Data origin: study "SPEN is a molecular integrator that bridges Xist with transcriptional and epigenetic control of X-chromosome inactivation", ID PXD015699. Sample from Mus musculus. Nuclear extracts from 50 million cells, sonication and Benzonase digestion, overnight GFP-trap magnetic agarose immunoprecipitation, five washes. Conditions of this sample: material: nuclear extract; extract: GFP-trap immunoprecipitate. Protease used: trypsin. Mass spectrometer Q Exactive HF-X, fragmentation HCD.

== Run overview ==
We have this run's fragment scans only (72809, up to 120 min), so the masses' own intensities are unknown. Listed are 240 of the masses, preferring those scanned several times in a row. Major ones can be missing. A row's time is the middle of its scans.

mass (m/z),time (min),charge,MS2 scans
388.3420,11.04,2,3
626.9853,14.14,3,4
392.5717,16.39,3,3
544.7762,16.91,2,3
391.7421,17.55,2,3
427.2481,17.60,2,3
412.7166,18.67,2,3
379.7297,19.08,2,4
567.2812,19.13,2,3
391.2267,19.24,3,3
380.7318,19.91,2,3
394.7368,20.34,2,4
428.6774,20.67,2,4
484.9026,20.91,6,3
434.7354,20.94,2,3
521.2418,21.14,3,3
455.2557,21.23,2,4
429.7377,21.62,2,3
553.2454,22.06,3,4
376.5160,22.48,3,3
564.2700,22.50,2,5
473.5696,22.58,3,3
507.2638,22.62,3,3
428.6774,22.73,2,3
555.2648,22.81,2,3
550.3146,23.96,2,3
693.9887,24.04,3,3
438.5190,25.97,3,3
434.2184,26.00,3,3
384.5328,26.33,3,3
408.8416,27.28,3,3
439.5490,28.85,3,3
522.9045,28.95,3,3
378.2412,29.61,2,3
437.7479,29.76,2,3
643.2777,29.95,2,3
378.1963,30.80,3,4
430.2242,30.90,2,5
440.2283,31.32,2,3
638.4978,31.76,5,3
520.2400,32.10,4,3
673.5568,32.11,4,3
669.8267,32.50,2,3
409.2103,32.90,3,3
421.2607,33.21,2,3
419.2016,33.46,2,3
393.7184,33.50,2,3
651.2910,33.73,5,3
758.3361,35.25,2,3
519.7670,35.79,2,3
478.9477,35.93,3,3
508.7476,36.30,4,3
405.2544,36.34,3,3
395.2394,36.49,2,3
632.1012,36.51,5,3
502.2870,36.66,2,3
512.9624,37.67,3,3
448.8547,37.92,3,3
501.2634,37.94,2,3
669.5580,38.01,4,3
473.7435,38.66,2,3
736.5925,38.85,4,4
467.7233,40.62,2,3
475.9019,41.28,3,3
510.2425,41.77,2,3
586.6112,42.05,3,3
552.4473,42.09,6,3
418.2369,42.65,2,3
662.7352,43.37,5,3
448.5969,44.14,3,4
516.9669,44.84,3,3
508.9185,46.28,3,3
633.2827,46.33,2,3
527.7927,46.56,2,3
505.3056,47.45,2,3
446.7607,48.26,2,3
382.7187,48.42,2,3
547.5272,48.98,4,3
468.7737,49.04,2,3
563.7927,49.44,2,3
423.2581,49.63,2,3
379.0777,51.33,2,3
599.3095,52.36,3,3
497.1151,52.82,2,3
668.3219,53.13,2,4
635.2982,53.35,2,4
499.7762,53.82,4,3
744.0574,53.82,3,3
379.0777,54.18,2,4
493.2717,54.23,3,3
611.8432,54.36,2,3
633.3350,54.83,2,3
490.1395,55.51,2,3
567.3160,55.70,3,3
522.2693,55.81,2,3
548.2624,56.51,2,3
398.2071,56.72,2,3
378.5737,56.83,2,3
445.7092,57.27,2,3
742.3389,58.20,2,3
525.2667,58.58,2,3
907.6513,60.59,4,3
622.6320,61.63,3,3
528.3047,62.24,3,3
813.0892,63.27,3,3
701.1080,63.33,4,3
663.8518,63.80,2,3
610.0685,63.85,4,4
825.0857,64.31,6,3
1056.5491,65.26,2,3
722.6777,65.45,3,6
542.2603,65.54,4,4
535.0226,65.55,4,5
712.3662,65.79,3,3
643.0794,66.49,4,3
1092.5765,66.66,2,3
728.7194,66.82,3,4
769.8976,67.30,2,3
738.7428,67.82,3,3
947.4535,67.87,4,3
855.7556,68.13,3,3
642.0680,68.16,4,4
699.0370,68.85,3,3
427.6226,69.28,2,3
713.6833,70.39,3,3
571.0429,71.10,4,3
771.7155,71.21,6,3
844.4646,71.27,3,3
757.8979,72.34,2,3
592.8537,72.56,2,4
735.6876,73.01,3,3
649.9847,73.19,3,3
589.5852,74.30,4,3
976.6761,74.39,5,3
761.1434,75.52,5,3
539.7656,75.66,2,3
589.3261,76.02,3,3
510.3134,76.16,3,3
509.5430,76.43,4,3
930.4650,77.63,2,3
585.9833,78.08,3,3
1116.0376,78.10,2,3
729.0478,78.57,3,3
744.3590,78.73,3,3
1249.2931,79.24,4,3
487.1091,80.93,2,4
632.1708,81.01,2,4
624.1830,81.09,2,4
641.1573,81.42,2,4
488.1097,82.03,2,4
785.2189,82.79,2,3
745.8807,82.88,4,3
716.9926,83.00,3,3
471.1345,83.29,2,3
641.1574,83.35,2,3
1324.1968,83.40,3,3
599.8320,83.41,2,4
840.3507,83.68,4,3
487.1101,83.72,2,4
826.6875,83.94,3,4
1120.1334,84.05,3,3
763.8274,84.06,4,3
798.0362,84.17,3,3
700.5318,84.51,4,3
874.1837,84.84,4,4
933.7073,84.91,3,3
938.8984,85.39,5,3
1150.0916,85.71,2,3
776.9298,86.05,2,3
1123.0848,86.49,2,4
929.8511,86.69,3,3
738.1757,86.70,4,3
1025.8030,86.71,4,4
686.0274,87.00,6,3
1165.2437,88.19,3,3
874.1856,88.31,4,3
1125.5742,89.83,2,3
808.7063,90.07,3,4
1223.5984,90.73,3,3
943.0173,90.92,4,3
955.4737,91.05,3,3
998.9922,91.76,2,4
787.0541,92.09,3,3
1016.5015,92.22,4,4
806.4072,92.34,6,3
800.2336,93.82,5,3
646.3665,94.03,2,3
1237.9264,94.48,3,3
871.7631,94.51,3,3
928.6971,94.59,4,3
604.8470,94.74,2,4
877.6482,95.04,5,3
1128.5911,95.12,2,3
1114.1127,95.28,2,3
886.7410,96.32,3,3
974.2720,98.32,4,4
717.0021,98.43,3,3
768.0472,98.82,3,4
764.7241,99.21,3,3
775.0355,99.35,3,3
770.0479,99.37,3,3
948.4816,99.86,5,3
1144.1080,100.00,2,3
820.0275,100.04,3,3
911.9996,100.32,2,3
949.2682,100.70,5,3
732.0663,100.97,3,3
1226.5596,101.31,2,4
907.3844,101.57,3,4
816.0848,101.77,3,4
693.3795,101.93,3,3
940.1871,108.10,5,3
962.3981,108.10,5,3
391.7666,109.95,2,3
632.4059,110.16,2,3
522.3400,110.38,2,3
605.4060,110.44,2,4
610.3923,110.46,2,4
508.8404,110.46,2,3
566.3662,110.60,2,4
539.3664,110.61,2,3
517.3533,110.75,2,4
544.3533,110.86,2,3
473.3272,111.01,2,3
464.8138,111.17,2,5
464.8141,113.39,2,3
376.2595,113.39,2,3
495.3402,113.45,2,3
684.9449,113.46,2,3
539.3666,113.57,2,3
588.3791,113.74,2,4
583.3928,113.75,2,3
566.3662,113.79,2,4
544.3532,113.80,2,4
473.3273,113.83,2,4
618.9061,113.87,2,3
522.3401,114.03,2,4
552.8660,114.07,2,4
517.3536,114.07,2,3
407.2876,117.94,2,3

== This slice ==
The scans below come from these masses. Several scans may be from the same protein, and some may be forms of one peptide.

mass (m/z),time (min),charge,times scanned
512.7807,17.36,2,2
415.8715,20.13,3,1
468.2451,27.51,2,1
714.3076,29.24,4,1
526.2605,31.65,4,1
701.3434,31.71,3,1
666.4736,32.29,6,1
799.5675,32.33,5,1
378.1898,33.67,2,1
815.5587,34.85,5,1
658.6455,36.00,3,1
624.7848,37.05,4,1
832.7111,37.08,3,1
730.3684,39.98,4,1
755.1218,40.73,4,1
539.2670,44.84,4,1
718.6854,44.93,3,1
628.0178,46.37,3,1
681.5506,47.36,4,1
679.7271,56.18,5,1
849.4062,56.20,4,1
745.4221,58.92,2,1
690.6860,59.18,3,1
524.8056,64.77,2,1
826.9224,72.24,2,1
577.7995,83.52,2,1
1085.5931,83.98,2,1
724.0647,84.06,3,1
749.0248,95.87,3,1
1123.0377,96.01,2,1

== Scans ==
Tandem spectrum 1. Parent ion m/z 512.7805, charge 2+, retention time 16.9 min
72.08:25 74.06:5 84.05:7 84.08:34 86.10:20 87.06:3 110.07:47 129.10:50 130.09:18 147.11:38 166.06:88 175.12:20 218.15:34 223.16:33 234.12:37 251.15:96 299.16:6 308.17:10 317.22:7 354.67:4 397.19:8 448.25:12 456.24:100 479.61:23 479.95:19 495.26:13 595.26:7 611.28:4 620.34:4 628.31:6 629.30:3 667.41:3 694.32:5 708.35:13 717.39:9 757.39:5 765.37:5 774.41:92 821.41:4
Marked peaks: y1 147.11; y2 218.15; y3 317.22; y7 717.39; y8 774.41; y9 2+ 456.24; b2 251.15; b3 308.17; b7 708.35; b7 2+ 354.67; y1-H2O 129.10; y1-NH3 130.09; y8-NH3 757.39; a2 223.16; imm V 72.08; imm T 74.06; imm Q-NH3 84.05; imm K-NH3 84.08; imm L/I 86.10; imm N 87.06; imm H 110.07
Sequence: IHGGTNQVAK
Match probability: 0.99

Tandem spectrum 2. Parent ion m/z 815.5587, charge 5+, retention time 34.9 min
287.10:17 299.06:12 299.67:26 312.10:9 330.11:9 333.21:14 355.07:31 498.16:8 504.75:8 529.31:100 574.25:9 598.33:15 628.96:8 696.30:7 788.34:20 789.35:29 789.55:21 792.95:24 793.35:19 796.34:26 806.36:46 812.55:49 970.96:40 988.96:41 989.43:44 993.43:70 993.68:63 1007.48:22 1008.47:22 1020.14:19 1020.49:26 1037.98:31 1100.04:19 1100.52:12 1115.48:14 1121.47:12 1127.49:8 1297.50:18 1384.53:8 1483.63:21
Marked peaks: y5 529.31; y6 696.30; y9 1008.47; y9 2+ 504.75; y18 2+ 970.96; y19 2+ 1020.49; y30 3+ 1007.48; b3 287.10; b13 1297.50; y6-H3PO4 598.33; y6-H3PO4 2+ 299.67; b5-NH3 498.16
Sequence: NGDNNSSNHNGEGNGPSSHSAVGPSFTGRTEPSKS(ph)PGSLR
Match probability: 0.60

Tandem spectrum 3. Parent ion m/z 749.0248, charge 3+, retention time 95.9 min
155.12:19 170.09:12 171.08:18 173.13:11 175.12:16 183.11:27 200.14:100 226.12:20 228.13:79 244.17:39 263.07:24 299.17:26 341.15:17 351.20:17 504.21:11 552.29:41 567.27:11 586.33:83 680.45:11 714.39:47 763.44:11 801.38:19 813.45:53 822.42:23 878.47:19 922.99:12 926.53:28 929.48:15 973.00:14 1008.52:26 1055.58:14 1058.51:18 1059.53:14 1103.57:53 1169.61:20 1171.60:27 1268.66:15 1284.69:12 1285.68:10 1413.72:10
Marked peaks: y2 244.17; y7 763.44; y8 878.47; y10 1103.57; y10 2+ 552.29; y12 1413.72
Sequence: NMGDLFGPFYPQDYAATLPK
Match probability: 0.90

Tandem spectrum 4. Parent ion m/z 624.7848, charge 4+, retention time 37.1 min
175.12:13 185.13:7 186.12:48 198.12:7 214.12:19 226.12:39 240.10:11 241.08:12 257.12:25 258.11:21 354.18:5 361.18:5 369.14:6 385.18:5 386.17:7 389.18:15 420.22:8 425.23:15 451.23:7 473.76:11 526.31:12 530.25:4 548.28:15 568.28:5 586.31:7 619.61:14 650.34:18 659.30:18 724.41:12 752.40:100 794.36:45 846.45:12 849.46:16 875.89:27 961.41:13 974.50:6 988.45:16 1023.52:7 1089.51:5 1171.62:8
Marked peaks: y1 175.12; y3 361.18; y9 961.41; y10 1089.51; y15 2+ 794.36; y16 2+ 875.89; y18 2+ 988.45; y18 3+ 659.30; b2 214.12; a2 186.12; internal YPQ 389.18
Sequence: NVSGYPQYPSGQEKGDFGSHGER
Match probability: 0.90
Probable second peptide in the scan: LANRAPEPPPQQVAQQQ, charge 3, m/z 624.66; its peaks: b2 185.13; b5 526.31; b7 752.40; b8 849.46; y9 1023.52; b11 1171.62

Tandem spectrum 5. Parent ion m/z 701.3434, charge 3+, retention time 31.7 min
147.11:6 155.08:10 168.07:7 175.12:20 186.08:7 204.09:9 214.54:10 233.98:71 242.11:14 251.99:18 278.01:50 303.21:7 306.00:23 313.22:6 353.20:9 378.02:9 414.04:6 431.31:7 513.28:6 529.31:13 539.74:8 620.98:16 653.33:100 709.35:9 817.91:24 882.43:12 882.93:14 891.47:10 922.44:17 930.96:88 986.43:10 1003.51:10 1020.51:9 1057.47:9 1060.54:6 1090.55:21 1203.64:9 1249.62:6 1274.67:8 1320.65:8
Marked peaks: y1 147.11; y2 303.21; y3 431.31; y7 891.47; y8 1020.51; y10 1249.62; y11 1320.65; y15 2+ 817.91; y16 2+ 882.43; y17 2+ 930.96; y17 3+ 620.98; y18 3+ 653.33; b3 242.11; y17-NH3 2+ 922.44; y16 2+ isotope 882.93
Sequence: SGPPEGGTVATQEAEMEKRK
Match probability: 0.99

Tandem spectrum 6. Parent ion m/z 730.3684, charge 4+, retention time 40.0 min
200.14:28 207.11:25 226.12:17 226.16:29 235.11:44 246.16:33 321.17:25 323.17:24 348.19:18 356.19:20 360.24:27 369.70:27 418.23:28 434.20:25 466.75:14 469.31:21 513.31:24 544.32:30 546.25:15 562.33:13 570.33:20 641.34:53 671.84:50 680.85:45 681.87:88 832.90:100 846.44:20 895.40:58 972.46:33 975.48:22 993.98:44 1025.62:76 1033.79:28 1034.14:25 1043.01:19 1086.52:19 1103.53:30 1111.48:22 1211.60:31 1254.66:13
Marked peaks: y4 469.31; y12 1211.60; y16 2+ 832.90; y19 2+ 993.98; b5 641.34; b5 2+ 321.17; b6 2+ 369.70; b7 2+ 418.23; b8 2+ 466.75; b11 1254.66; y2-H2O 226.16; internal QPP 323.17
Sequence: KQQQQPPPPPQPPQMPEGSADGEPKPK
Match probability: 0.90
Probable second peptide in the scan: NLQQELESQNQK, charge 2, m/z 729.86; its peaks: b3 356.19; y7 846.44; y8 975.48; y9 1103.53

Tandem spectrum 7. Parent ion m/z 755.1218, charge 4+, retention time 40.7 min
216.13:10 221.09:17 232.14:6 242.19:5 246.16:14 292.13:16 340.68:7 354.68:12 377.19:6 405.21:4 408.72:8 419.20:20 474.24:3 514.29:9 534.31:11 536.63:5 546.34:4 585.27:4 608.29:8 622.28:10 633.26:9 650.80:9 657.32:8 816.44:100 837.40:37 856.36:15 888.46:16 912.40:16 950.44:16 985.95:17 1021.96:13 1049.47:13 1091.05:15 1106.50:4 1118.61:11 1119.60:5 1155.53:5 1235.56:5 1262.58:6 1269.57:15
Marked peaks: y7 816.44; y7 2+ 408.72; y10 1118.61; y21 2+ 1091.05; b3 377.19; b4 474.24; b6 2+ 354.68; b7 837.40; b7 2+ 419.20; b9 1049.47; b10 1106.50; b11 2+ 622.28; b12 2+ 650.80; b18 2+ 950.44; internal SK 216.13; internal YG 221.09; internal PHEPDG 633.26
Sequence: RYGPPHEPDGHGLAESAQSSKPSNVMLR
Match probability: 0.90

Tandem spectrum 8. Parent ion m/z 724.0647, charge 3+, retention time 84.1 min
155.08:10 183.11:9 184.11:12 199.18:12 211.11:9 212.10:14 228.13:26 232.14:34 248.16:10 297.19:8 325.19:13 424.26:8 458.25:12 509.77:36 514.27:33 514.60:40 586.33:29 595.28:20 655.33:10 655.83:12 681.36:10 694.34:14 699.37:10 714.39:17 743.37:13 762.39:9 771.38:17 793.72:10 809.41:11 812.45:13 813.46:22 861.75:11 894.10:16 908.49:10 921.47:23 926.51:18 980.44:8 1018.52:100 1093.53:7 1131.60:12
Marked peaks: y2 248.16; y5 595.28; y6 694.34; y9 921.47; y10 1018.52; y10 2+ 509.77; y11 1131.60; b2 228.13; b3 325.19; b2-NH3 211.11; b8-H2O 809.41; b9-H2O 908.49; a3 297.19; internal PG 155.08; internal NP-CO 184.11; internal NP 212.10; internal PGGLV 424.26
Sequence: LNPSLSQSVILPGGLVSMETK
Match probability: 0.90

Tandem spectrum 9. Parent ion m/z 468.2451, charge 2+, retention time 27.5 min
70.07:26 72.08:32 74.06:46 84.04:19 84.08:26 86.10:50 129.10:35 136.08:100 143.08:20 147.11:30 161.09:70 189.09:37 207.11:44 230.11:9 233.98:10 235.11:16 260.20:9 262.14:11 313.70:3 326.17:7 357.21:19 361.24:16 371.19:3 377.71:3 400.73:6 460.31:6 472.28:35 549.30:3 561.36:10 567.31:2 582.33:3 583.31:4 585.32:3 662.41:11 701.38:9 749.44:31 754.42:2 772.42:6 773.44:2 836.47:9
Marked peaks: y1 147.11; y2 262.14; y4 472.28; y6 701.38; y7 772.42; b2 235.11; y1-H2O 129.10; y3-H2O 357.21; y5-H2O 582.33; y5-NH3 583.31; y7-H2O 2+ 377.71; a2 207.11; internal TQ 230.11; internal PLD 326.17; imm P 70.07; imm T 74.06; imm Q-NH3 84.04; imm K-NH3 84.08; imm L/I 86.10; imm Y 136.08
Sequence: YATQPLDK
Match probability: 0.99

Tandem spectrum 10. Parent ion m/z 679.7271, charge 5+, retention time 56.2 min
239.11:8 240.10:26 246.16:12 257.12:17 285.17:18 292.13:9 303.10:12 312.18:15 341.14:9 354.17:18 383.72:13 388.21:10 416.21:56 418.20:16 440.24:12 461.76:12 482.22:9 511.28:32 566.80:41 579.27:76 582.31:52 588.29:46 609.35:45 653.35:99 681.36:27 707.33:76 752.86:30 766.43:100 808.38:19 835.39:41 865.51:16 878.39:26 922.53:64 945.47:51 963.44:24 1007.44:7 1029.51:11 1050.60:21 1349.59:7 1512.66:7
Marked peaks: y2 312.18; y3 440.24; y4 511.28; y5 582.31; y6 653.35; y7 766.43; y7 2+ 383.72; y8 865.51; y9 922.53; y9 2+ 461.76; b2 285.17; b3 416.21; b4 579.27; b5 707.33; b5 2+ 354.17; b6 835.39; b6 2+ 418.20; b7 963.44; b7 2+ 482.22; b10 1349.59; b11 1512.66; b13 2+ 878.39; a3 388.21; internal QQ 257.12; internal YQ 292.13
Sequence: RQMYQQQQEEYKDWASSSAQGVIAAAQHR
Match probability: 0.99

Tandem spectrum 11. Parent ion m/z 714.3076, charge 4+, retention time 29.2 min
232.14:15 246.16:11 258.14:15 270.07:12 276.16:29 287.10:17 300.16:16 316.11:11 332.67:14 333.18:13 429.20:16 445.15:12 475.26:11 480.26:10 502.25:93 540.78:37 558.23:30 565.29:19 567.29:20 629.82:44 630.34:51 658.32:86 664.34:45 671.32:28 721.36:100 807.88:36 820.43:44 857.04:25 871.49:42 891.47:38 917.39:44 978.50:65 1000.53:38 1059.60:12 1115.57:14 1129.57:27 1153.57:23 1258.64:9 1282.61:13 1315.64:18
Marked peaks: y2 232.14; y3 333.18; y4 480.26; y5 567.29; y6 664.34; y6 2+ 332.67; y7 721.36; y8 820.43; y9 891.47; y10 978.50; y11 1115.57; y17 2+ 807.88; b3 287.10; b3-NH3 270.07; internal SAV 258.14
Sequence: NGDNNSSNHNGEGNGPSSHSAVGPSFTGR
Match probability: 0.90
Probable second peptide in the scan: IGEEEIQKPEEK, charge 2, m/z 714.86; its peaks: y2 276.16; b3 300.16; b4 429.20; y4 502.25; y5 630.34; b6 671.32; y7 871.49; y8 1000.53; y9 1129.57; b10 1153.57; b11 1282.61; y11 1315.64

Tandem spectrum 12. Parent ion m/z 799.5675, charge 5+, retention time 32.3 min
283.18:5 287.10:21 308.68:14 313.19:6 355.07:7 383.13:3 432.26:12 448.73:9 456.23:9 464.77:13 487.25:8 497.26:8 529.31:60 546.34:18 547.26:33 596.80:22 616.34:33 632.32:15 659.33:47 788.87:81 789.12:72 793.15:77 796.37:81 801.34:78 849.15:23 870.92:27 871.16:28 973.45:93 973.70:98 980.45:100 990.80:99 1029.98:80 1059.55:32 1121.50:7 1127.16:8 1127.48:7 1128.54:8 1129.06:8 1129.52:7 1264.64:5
Marked peaks: y4 432.26; y5 529.31; y6 616.34; y6 2+ 308.68; y9 2+ 464.77; y21 2+ 1059.55; b3 287.10; b4-H2O 383.13
Sequence: NGDNNSSNHNGEGNGPSSHSAVGPSFTGRTEPSKSPGSLR
Match probability: 0.60

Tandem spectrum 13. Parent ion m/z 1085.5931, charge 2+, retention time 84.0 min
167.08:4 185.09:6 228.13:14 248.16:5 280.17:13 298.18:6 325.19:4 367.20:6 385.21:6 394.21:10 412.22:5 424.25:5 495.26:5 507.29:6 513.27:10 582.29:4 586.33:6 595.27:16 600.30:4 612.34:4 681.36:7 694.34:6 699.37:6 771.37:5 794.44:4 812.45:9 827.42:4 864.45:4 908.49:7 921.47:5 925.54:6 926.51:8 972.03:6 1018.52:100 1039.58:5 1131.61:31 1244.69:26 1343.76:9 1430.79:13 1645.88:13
The same neutral mass as scan 8, at another charge and at about the same time. Shared peaks include that scan's b2, b3, y2, y5, y6, y9, y10 and y11.
Marked peaks: y2 248.16; y5 595.27; y6 694.34; y8 864.45; y9 921.47; y10 1018.52; y11 1131.61; y12 1244.69; y13 1343.76; y14 1430.79; y16 1645.88; y19 2+ 972.03; b2 228.13; b3 325.19; b4 412.22; b6 612.34; b8 827.42; b10 1039.58; b4-H2O 394.21; b5-H2O 507.29; b9-H2O 908.49; internal PS-H2O 167.08; internal PS 185.09; internal PSL-H2O 280.17; internal PSL 298.18; internal PSLS 385.21; internal PGGLV 424.25; internal PSLSQ 513.27; internal PSLSQS 600.30
Sequence: LNPSLSQSVILPGGLVSMETK
Match probability: 0.99

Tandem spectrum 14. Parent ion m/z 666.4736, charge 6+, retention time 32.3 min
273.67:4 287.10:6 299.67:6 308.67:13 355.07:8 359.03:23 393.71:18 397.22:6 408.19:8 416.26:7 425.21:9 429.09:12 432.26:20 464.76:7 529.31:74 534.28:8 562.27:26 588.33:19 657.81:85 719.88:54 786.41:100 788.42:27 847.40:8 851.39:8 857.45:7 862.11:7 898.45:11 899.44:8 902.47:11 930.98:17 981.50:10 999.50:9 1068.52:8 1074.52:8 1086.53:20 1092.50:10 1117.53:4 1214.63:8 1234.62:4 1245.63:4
Marked peaks: y4 432.26; y5 529.31; y6 2+ 308.67; y9 2+ 464.76; y17 2+ 902.47; y18 2+ 930.98; b3 287.10; y6-H2O 2+ 299.67
Sequence: NGDNNSSNHNGEGNGPSSHSAVGPSFTGRTEPSKSPGSLR
Match probability: 0.60

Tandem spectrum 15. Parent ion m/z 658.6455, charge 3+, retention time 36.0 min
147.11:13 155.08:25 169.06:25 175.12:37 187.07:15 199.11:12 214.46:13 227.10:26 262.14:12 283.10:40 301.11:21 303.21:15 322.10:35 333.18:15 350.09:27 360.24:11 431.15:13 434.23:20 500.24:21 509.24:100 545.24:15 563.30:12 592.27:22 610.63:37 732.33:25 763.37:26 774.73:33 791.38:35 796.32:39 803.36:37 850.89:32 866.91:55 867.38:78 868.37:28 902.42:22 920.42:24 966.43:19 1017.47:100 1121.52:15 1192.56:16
Compared with scan 5, this peptide measures about 128.09 Da lighter. Shifted by that mass: that scan's y2 to 175.12 (y1 here), y3 to 303.21 (y2 here), y7 to 763.37 (y6 here), y10 to 1121.52 (y9 here), y11 to 1192.56 (y10 here).
Marked peaks: y1 175.12; y2 303.21; y4 563.30; y6 763.37; y9 1121.52; y10 1192.56; y16 2+ 866.91; y17 3+ 610.63
Sequence: SGPPEGGTVATQEAEMEKR
Match probability: 0.90

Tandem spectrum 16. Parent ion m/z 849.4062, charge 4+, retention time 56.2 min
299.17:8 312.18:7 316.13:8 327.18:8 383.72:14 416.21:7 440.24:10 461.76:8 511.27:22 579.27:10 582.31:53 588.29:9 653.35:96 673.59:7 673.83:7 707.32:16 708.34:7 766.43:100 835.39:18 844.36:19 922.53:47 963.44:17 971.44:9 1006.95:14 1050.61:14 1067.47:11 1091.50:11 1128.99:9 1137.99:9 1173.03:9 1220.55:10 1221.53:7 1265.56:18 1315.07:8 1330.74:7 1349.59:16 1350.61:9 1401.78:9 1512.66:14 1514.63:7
The same neutral mass as scan 10, at another charge and at about the same time. The peaks in common include scan 10's y3, y4, y5, y6, y7, y7 2+, y9 and y9 2+.
Marked peaks: y2 312.18; y3 440.24; y4 511.27; y5 582.31; y6 653.35; y6 2+ 327.18; y7 766.43; y7 2+ 383.72; y9 922.53; y9 2+ 461.76; b3 416.21; b4 579.27; b5 707.32; b6 835.39; b7 963.44; b8 1091.50; b9 1220.55; b10 1349.59; b11 1512.66; b14 2+ 971.44; b15 2+ 1006.95; b21 2+ 1265.56; b18-NH3 2+ 1128.99
Sequence: RQMYQQQQEEYKDWASSSAQGVIAAAQHR
Match probability: 0.99

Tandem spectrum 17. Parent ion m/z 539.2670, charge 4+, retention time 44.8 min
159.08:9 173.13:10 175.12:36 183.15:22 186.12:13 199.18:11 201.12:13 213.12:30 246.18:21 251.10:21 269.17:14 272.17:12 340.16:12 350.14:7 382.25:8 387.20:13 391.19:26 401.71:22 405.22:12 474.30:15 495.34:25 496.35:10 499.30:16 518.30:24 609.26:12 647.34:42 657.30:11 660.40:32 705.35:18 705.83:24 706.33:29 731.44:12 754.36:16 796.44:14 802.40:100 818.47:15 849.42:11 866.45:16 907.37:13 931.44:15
Marked peaks: y1 175.12; y3 391.19; y7 705.35; y8 802.40; y8 2+ 401.71; y9 931.44; y13 2+ 657.30; y14 2+ 705.83; y15 2+ 754.36; b3 405.22; b4 518.30; b5 647.34; b3-H2O 387.20; internal SA 159.08; internal SL-CO 173.13; internal SL 201.12
Sequence: KFEIEPPSSAHEPGGSLSER
Match probability: 0.99

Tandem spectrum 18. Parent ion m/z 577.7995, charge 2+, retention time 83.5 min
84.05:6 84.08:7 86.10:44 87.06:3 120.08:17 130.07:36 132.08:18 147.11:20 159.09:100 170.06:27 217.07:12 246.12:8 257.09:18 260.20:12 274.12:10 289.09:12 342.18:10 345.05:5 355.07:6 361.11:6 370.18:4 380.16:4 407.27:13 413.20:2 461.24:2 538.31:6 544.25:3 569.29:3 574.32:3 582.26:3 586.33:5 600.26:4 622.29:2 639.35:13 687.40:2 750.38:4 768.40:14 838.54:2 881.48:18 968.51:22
Marked peaks: y1 147.11; y2 260.20; y3 407.27; y4 538.31; y5 639.35; y6 768.40; y7 881.48; y8 968.51; b2 274.12; y6-H2O 750.38; a2 246.12; parent-NH3 2+ 569.29; internal TMF 380.16; imm E-H2O 84.05; imm K-NH3 84.08; imm L/I 86.10; imm F 120.08; imm W 159.09
Sequence: WSLETMFLK
Match probability: 0.99

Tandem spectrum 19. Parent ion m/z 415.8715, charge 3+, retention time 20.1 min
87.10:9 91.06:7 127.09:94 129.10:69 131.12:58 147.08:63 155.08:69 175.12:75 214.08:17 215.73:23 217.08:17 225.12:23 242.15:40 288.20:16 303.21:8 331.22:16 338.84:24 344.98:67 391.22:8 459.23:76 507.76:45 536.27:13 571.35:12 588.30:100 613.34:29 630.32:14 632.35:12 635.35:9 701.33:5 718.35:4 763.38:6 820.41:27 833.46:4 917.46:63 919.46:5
Marked peaks: y1 175.12; y2 303.21; y5 632.35; y6 763.38; y7 820.41; y8 917.46; y8 2+ 459.23; y9 2+ 507.76; y9 3+ 338.84; y10 2+ 536.27; b3-H2O 214.08; a2 147.08
Sequence: SSGPPGMSNQKR
Match probability: 0.99

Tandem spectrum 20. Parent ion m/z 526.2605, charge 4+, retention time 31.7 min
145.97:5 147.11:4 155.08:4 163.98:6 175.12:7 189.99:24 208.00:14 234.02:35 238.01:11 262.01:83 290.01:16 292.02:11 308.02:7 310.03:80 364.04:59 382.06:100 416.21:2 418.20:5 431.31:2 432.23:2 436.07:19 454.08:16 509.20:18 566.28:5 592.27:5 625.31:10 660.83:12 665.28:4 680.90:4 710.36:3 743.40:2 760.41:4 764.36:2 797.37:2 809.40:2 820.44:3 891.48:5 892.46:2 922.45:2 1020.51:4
Same neutral mass as scan 5, in a different charge state and at about the same time. The peaks in common include scan 5's y1, y3, y7 and y8.
Marked peaks: y1 147.11; y3 431.31; y6 820.44; y7 891.48; y8 1020.51; y10 2+ 625.31; y11 2+ 660.83; y12 2+ 710.36; y9-NH3 2+ 566.28; y15-NH3 2+ 809.40; y17-NH3 2+ 922.45; b8-H2O 665.28; b9-H2O 764.36
Sequence: SGPPEGGTVATQEAEMEKRK
Match probability: 0.90

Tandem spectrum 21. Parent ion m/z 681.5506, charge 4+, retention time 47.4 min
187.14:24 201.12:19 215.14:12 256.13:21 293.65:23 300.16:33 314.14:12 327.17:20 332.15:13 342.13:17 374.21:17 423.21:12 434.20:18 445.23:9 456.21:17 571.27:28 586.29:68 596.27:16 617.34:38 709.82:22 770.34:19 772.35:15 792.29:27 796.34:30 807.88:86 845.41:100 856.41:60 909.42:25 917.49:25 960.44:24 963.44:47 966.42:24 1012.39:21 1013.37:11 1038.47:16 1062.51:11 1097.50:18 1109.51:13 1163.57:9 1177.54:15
Marked peaks: y8 845.41; y8 2+ 423.21; y9 960.44; y10 1097.50; y13 2+ 709.82; y15 2+ 807.88; y16 2+ 856.41; y16 3+ 571.27; b9 1012.39
Sequence: NDKDGMMYGPPVGTYHDPSTQEAGR
Match probability: 0.90

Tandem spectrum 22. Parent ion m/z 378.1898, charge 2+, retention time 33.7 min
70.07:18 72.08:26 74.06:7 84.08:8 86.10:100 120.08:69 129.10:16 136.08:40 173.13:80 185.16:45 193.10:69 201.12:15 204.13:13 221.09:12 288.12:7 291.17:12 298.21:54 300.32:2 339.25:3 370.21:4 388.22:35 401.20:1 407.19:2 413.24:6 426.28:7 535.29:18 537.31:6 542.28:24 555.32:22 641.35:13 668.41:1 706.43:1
Marked peaks: y2 204.13; y3 291.17; y4 388.22; y5 535.29; b2 221.09; y1-H2O 129.10; y4-H2O 370.21; a2 193.10; imm P 70.07; imm K-NH3 84.08; imm F 120.08; imm Y 136.08
Sequence: GYFPSGK
Match probability: 0.99

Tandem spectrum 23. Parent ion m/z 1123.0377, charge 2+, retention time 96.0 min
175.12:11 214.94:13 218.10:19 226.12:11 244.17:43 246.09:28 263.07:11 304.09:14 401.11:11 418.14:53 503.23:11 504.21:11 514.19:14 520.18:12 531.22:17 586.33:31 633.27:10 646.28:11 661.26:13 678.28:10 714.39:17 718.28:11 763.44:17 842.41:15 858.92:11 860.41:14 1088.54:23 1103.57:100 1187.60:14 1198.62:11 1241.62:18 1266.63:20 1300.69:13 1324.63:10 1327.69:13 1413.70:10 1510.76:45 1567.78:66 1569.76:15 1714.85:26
The same neutral mass as scan 3, at another charge and at about the same time. Shared peaks include scan 3's y2, y7, y10 and y12.
Marked peaks: y2 244.17; y7 763.44; y10 1103.57; y11 1266.63; y12 1413.70; y13 1510.76; y14 1567.78; y15 1714.85; b2 246.09; b4 418.14; b5 531.22; b4-NH3 401.11; b5-NH3 514.19; b6-NH3 661.26; b7-NH3 718.28; a2 218.10; a5 503.23; internal PQ 226.12; internal MGD 304.09; internal YPQD 504.21; internal PQDYAA 646.28
Sequence: NMGDLFGPFYPQDYAATLPK
Match probability: 0.99

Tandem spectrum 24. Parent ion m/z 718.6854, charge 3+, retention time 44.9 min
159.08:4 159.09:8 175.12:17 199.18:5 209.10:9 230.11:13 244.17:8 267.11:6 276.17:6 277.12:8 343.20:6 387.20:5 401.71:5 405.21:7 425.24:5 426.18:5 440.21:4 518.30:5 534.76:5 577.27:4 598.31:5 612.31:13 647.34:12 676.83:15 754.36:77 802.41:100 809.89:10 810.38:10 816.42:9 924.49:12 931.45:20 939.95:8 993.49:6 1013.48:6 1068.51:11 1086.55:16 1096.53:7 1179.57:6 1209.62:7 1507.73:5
Same neutral mass as scan 17, at another charge and at about the same time. The peaks in common include that scan's b3, b4, b5, y1, y8, y8 2+, y9 and y15 2+.
Marked peaks: y1 175.12; y8 802.41; y8 2+ 401.71; y9 931.45; y10 1068.51; y10 2+ 534.76; y15 1507.73; y15 2+ 754.36; y18 2+ 939.95; y19 2+ 1013.48; b2 276.17; b3 405.21; b4 518.30; b5 647.34; b10 1086.55; b11 2+ 612.31; b12 2+ 676.83; y16-H2O 2+ 809.89; y16-NH3 2+ 810.38; b3-H2O 387.20; internal SA 159.08; internal AH 209.10; internal HE 267.11; internal FE 277.12; internal PPSSA 440.21; internal PPSSAH 577.27
Sequence: KFEIEPPSSAHEPGGSLSER
Match probability: 0.90

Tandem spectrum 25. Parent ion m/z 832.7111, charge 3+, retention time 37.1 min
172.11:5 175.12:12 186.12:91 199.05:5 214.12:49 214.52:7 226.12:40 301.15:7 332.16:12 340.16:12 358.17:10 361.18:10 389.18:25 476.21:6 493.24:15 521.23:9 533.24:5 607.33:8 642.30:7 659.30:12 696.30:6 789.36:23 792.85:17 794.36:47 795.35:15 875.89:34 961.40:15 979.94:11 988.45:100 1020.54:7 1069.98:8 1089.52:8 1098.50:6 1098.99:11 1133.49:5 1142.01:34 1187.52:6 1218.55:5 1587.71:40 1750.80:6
The same neutral mass as scan 4, at another charge and at about the same time. Recurring here: that scan's b2, y1, y3, y9, y10, y15 2+, y16 2+ and y18 2+.
Marked peaks: y1 175.12; y3 361.18; y6 642.30; y7 789.36; y9 961.40; y10 1089.52; y11 1218.55; y15 1587.71; y15 2+ 794.36; y16 1750.80; y16 2+ 875.89; y18 2+ 988.45; y19 2+ 1069.98; y20 2+ 1098.50; y21 2+ 1142.01; b2 214.12; b3 301.15; b4 358.17; b5 521.23; y18-NH3 2+ 979.94; b4-H2O 340.16; b11-NH3 1133.49; a2 186.12; a5 493.24; internal PQ 226.12; internal YPQ 389.18; internal QYPS 476.21; y20 2+ isotope 1098.99
Sequence: NVSGYPQYPSGQEKGDFGSHGER
Match probability: 0.99

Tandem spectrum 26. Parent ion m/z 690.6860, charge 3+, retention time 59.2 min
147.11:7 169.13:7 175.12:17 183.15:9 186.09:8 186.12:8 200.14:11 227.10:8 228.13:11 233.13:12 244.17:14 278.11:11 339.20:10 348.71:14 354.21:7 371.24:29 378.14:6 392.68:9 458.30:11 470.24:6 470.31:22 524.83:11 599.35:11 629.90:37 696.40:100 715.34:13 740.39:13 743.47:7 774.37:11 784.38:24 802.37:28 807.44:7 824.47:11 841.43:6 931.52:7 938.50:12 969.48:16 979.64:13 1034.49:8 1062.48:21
Marked peaks: y1 175.12; y3 371.24; y3 2+ 186.12; y4 470.31; y5 599.35; y6 696.40; y6 2+ 348.71; y7 824.47; y8 938.50; b4 470.24; b8 841.43; b9 969.48; y3-NH3 354.21; y7-NH3 807.44; internal GQ 186.09; internal QV-CO 200.14; internal PE 227.10; internal QV 228.13; internal YN 278.11; internal PLQ 339.20
Sequence: MPLQSQVGQYNQPEVPVR
Match probability: 0.99

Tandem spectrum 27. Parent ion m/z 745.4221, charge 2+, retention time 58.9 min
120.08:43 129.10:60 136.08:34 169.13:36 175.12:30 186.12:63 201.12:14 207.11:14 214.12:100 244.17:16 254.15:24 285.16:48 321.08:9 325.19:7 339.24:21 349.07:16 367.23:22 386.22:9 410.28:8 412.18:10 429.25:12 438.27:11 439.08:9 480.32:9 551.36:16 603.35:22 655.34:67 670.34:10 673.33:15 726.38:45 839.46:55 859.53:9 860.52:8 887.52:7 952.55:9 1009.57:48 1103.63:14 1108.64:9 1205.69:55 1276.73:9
Marked peaks: y2 244.17; y4 429.25; y6 655.34; y7 726.38; y8 839.46; y9 952.55; y10 1009.57; y11 1108.64; y12 1205.69; y12 2+ 603.35; y13 1276.73; b2 214.12; b3 285.16; y1-H2O 129.10; a2 186.12; internal PVG 254.15; internal APVG 325.19; internal VAPV 367.23; internal PVGIL 480.32; internal PVGILA 551.36
Sequence: NVAPVGILAPEANPK
Match probability: 0.99

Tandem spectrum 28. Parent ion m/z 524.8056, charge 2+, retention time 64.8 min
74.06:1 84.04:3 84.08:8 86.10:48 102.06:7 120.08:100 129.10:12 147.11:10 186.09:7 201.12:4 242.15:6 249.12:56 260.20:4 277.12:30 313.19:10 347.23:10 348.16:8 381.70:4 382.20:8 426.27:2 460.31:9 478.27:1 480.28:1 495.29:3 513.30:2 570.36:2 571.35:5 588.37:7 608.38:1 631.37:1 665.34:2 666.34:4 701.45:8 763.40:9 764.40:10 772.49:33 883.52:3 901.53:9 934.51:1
Marked peaks: y1 147.11; y2 260.20; y3 347.23; y4 460.31; y5 588.37; y6 701.45; y7 772.49; y8 901.53; b2 277.12; b3 348.16; y1-H2O 129.10; y5-H2O 570.36; y5-NH3 571.35; y8-H2O 883.52; a2 249.12; internal LS 201.12; internal LQ 242.15; internal ALQ 313.19; internal ALQL 426.27; imm E-H2O 84.04; imm K-NH3 84.08; imm L/I 86.10; imm E 102.06; imm F 120.08
Sequence: FEALQLSLK
Match probability: 0.99

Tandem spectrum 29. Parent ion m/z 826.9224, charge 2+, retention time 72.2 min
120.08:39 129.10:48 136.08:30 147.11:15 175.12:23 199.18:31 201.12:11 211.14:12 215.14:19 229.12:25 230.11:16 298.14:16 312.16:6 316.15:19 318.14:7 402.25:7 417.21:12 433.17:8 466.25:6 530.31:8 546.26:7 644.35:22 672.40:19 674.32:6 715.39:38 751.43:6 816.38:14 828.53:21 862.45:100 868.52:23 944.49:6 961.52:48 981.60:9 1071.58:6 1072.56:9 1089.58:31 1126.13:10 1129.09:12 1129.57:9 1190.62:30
Marked peaks: y1 175.12; y3 402.25; y4 530.31; y5 644.35; y6 715.39; y7 862.45; y8 961.52; y9 1089.58; y10 1190.62; b2 229.12; b3 316.15; y8-NH3 944.49; y9-NH3 1072.56; b3-H2O 298.14; b5-H2O 546.26; b6-H2O 674.32; a2 201.12; internal TQ 230.11; imm F 120.08
Sequence: LDSFTQVFANQNLR
Match probability: 0.99

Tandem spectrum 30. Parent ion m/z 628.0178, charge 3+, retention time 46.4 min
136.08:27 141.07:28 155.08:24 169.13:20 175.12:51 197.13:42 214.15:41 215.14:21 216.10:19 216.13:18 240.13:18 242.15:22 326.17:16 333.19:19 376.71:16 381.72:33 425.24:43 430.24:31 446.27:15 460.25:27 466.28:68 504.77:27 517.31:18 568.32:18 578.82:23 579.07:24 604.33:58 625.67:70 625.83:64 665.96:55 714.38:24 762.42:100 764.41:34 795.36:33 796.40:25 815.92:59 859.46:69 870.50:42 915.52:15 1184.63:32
Marked peaks: y1 175.12; y3 333.19; y4 446.27; y5 517.31; y9 859.46; y9 2+ 430.24; y12 1184.63; y15 2+ 764.41; b2 242.15; b4-NH3 425.24; a2 214.15; internal PV-CO 169.13; internal PV 197.13; internal SQ 216.10; internal PVE 326.17
Sequence: QLLSQKPVEPSASAIASR
Match probability: 0.99

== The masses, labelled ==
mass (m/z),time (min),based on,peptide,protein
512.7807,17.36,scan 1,IHGGTNQVAK,Trerf1
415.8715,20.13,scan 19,SSGPPGMSNQKR,Tcf20
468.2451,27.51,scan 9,YATQPLDK,Tcf20
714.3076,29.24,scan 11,NGDNNSSNHNGEGNGPSSHSAVGPSFTGR,Tcf20
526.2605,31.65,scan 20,SGPPEGGTVATQEAEMEKRK,Tcf20
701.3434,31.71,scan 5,SGPPEGGTVATQEAEMEKRK,Tcf20
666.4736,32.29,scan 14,NGDNNSSNHNGEGNGPSSHSAVGPSFTGRTEPSKSPGSLR (uncertain),"Tcf20, if the peptide is right"
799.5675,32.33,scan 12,NGDNNSSNHNGEGNGPSSHSAVGPSFTGRTEPSKSPGSLR (uncertain),"Tcf20, if the peptide is right"
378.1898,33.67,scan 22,GYFPSGK,Tcf20
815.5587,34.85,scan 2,NGDNNSSNHNGEGNGPSSHSAVGPSFTGRTEPSKS(ph)PGSLR (uncertain),"Tcf20, if the peptide is right"
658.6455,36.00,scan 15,SGPPEGGTVATQEAEMEKR,Tcf20
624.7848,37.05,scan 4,NVSGYPQYPSGQEKGDFGSHGER,Tcf20
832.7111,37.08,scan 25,NVSGYPQYPSGQEKGDFGSHGER,Tcf20
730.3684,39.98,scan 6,KQQQQPPPPPQPPQMPEGSADGEPKPK,Tcf20
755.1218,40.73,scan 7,RYGPPHEPDGHGLAESAQSSKPSNVMLR,Tcf20
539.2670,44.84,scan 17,KFEIEPPSSAHEPGGSLSER,Tcf20
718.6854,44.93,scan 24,KFEIEPPSSAHEPGGSLSER,Tcf20
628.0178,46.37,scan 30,QLLSQKPVEPSASAIASR,Trerf1
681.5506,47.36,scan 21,NDKDGMMYGPPVGTYHDPSTQEAGR,Tcf20
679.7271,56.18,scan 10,RQMYQQQQEEYKDWASSSAQGVIAAAQHR,Tcf20
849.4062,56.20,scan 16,RQMYQQQQEEYKDWASSSAQGVIAAAQHR,Tcf20
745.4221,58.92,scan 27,NVAPVGILAPEANPK,Tcf20
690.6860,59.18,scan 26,MPLQSQVGQYNQPEVPVR,Tcf20
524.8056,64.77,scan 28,FEALQLSLK,Pou5f1 (or a close relative)
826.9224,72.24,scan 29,LDSFTQVFANQNLR,Trerf1
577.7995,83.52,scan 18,WSLETMFLK,Pou5f1
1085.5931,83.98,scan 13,LNPSLSQSVILPGGLVSMETK,Tcf20
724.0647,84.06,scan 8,LNPSLSQSVILPGGLVSMETK,Tcf20
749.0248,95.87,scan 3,NMGDLFGPFYPQDYAATLPK,Tcf20
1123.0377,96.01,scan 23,NMGDLFGPFYPQDYAATLPK,Tcf20

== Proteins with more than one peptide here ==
- Scans 1, 29 and 30: 3 peptides of Transcriptional-regulating factor 1 (Trerf1, Q8BXJ2). These scans cover residues 143-156, 183-200 and 1042-1051 of its 1205 residues.
- Scans 3, 4, 5, 6, 7, 8, 9, 10, 11, 13, 15, 16, 17, 19, 20, 21, 22, 23, 24, 25, 26 and 27: 16 peptides of Transcription factor 20 (Tcf20, Q9EPQ8). These scans cover residues 366-383, 696-724, 749-771, 873-892, 929-949, 1115-1143, 1166-1190, 1228-1266, 1418-1437, 1524-1538, 1560-1566, 1580-1606, 1644-1651 and 1744-1763 of its 1987 residues. Scans 2, 12 and 14 may belong here too.
- Scans 18 and 28: 2 peptides of POU domain, class 5, transcription factor 1 (Pou5f1, P20263). These scans cover residues 180-188 and 236-244 of its 352 residues. 1 of the peptides could also come from a close relative.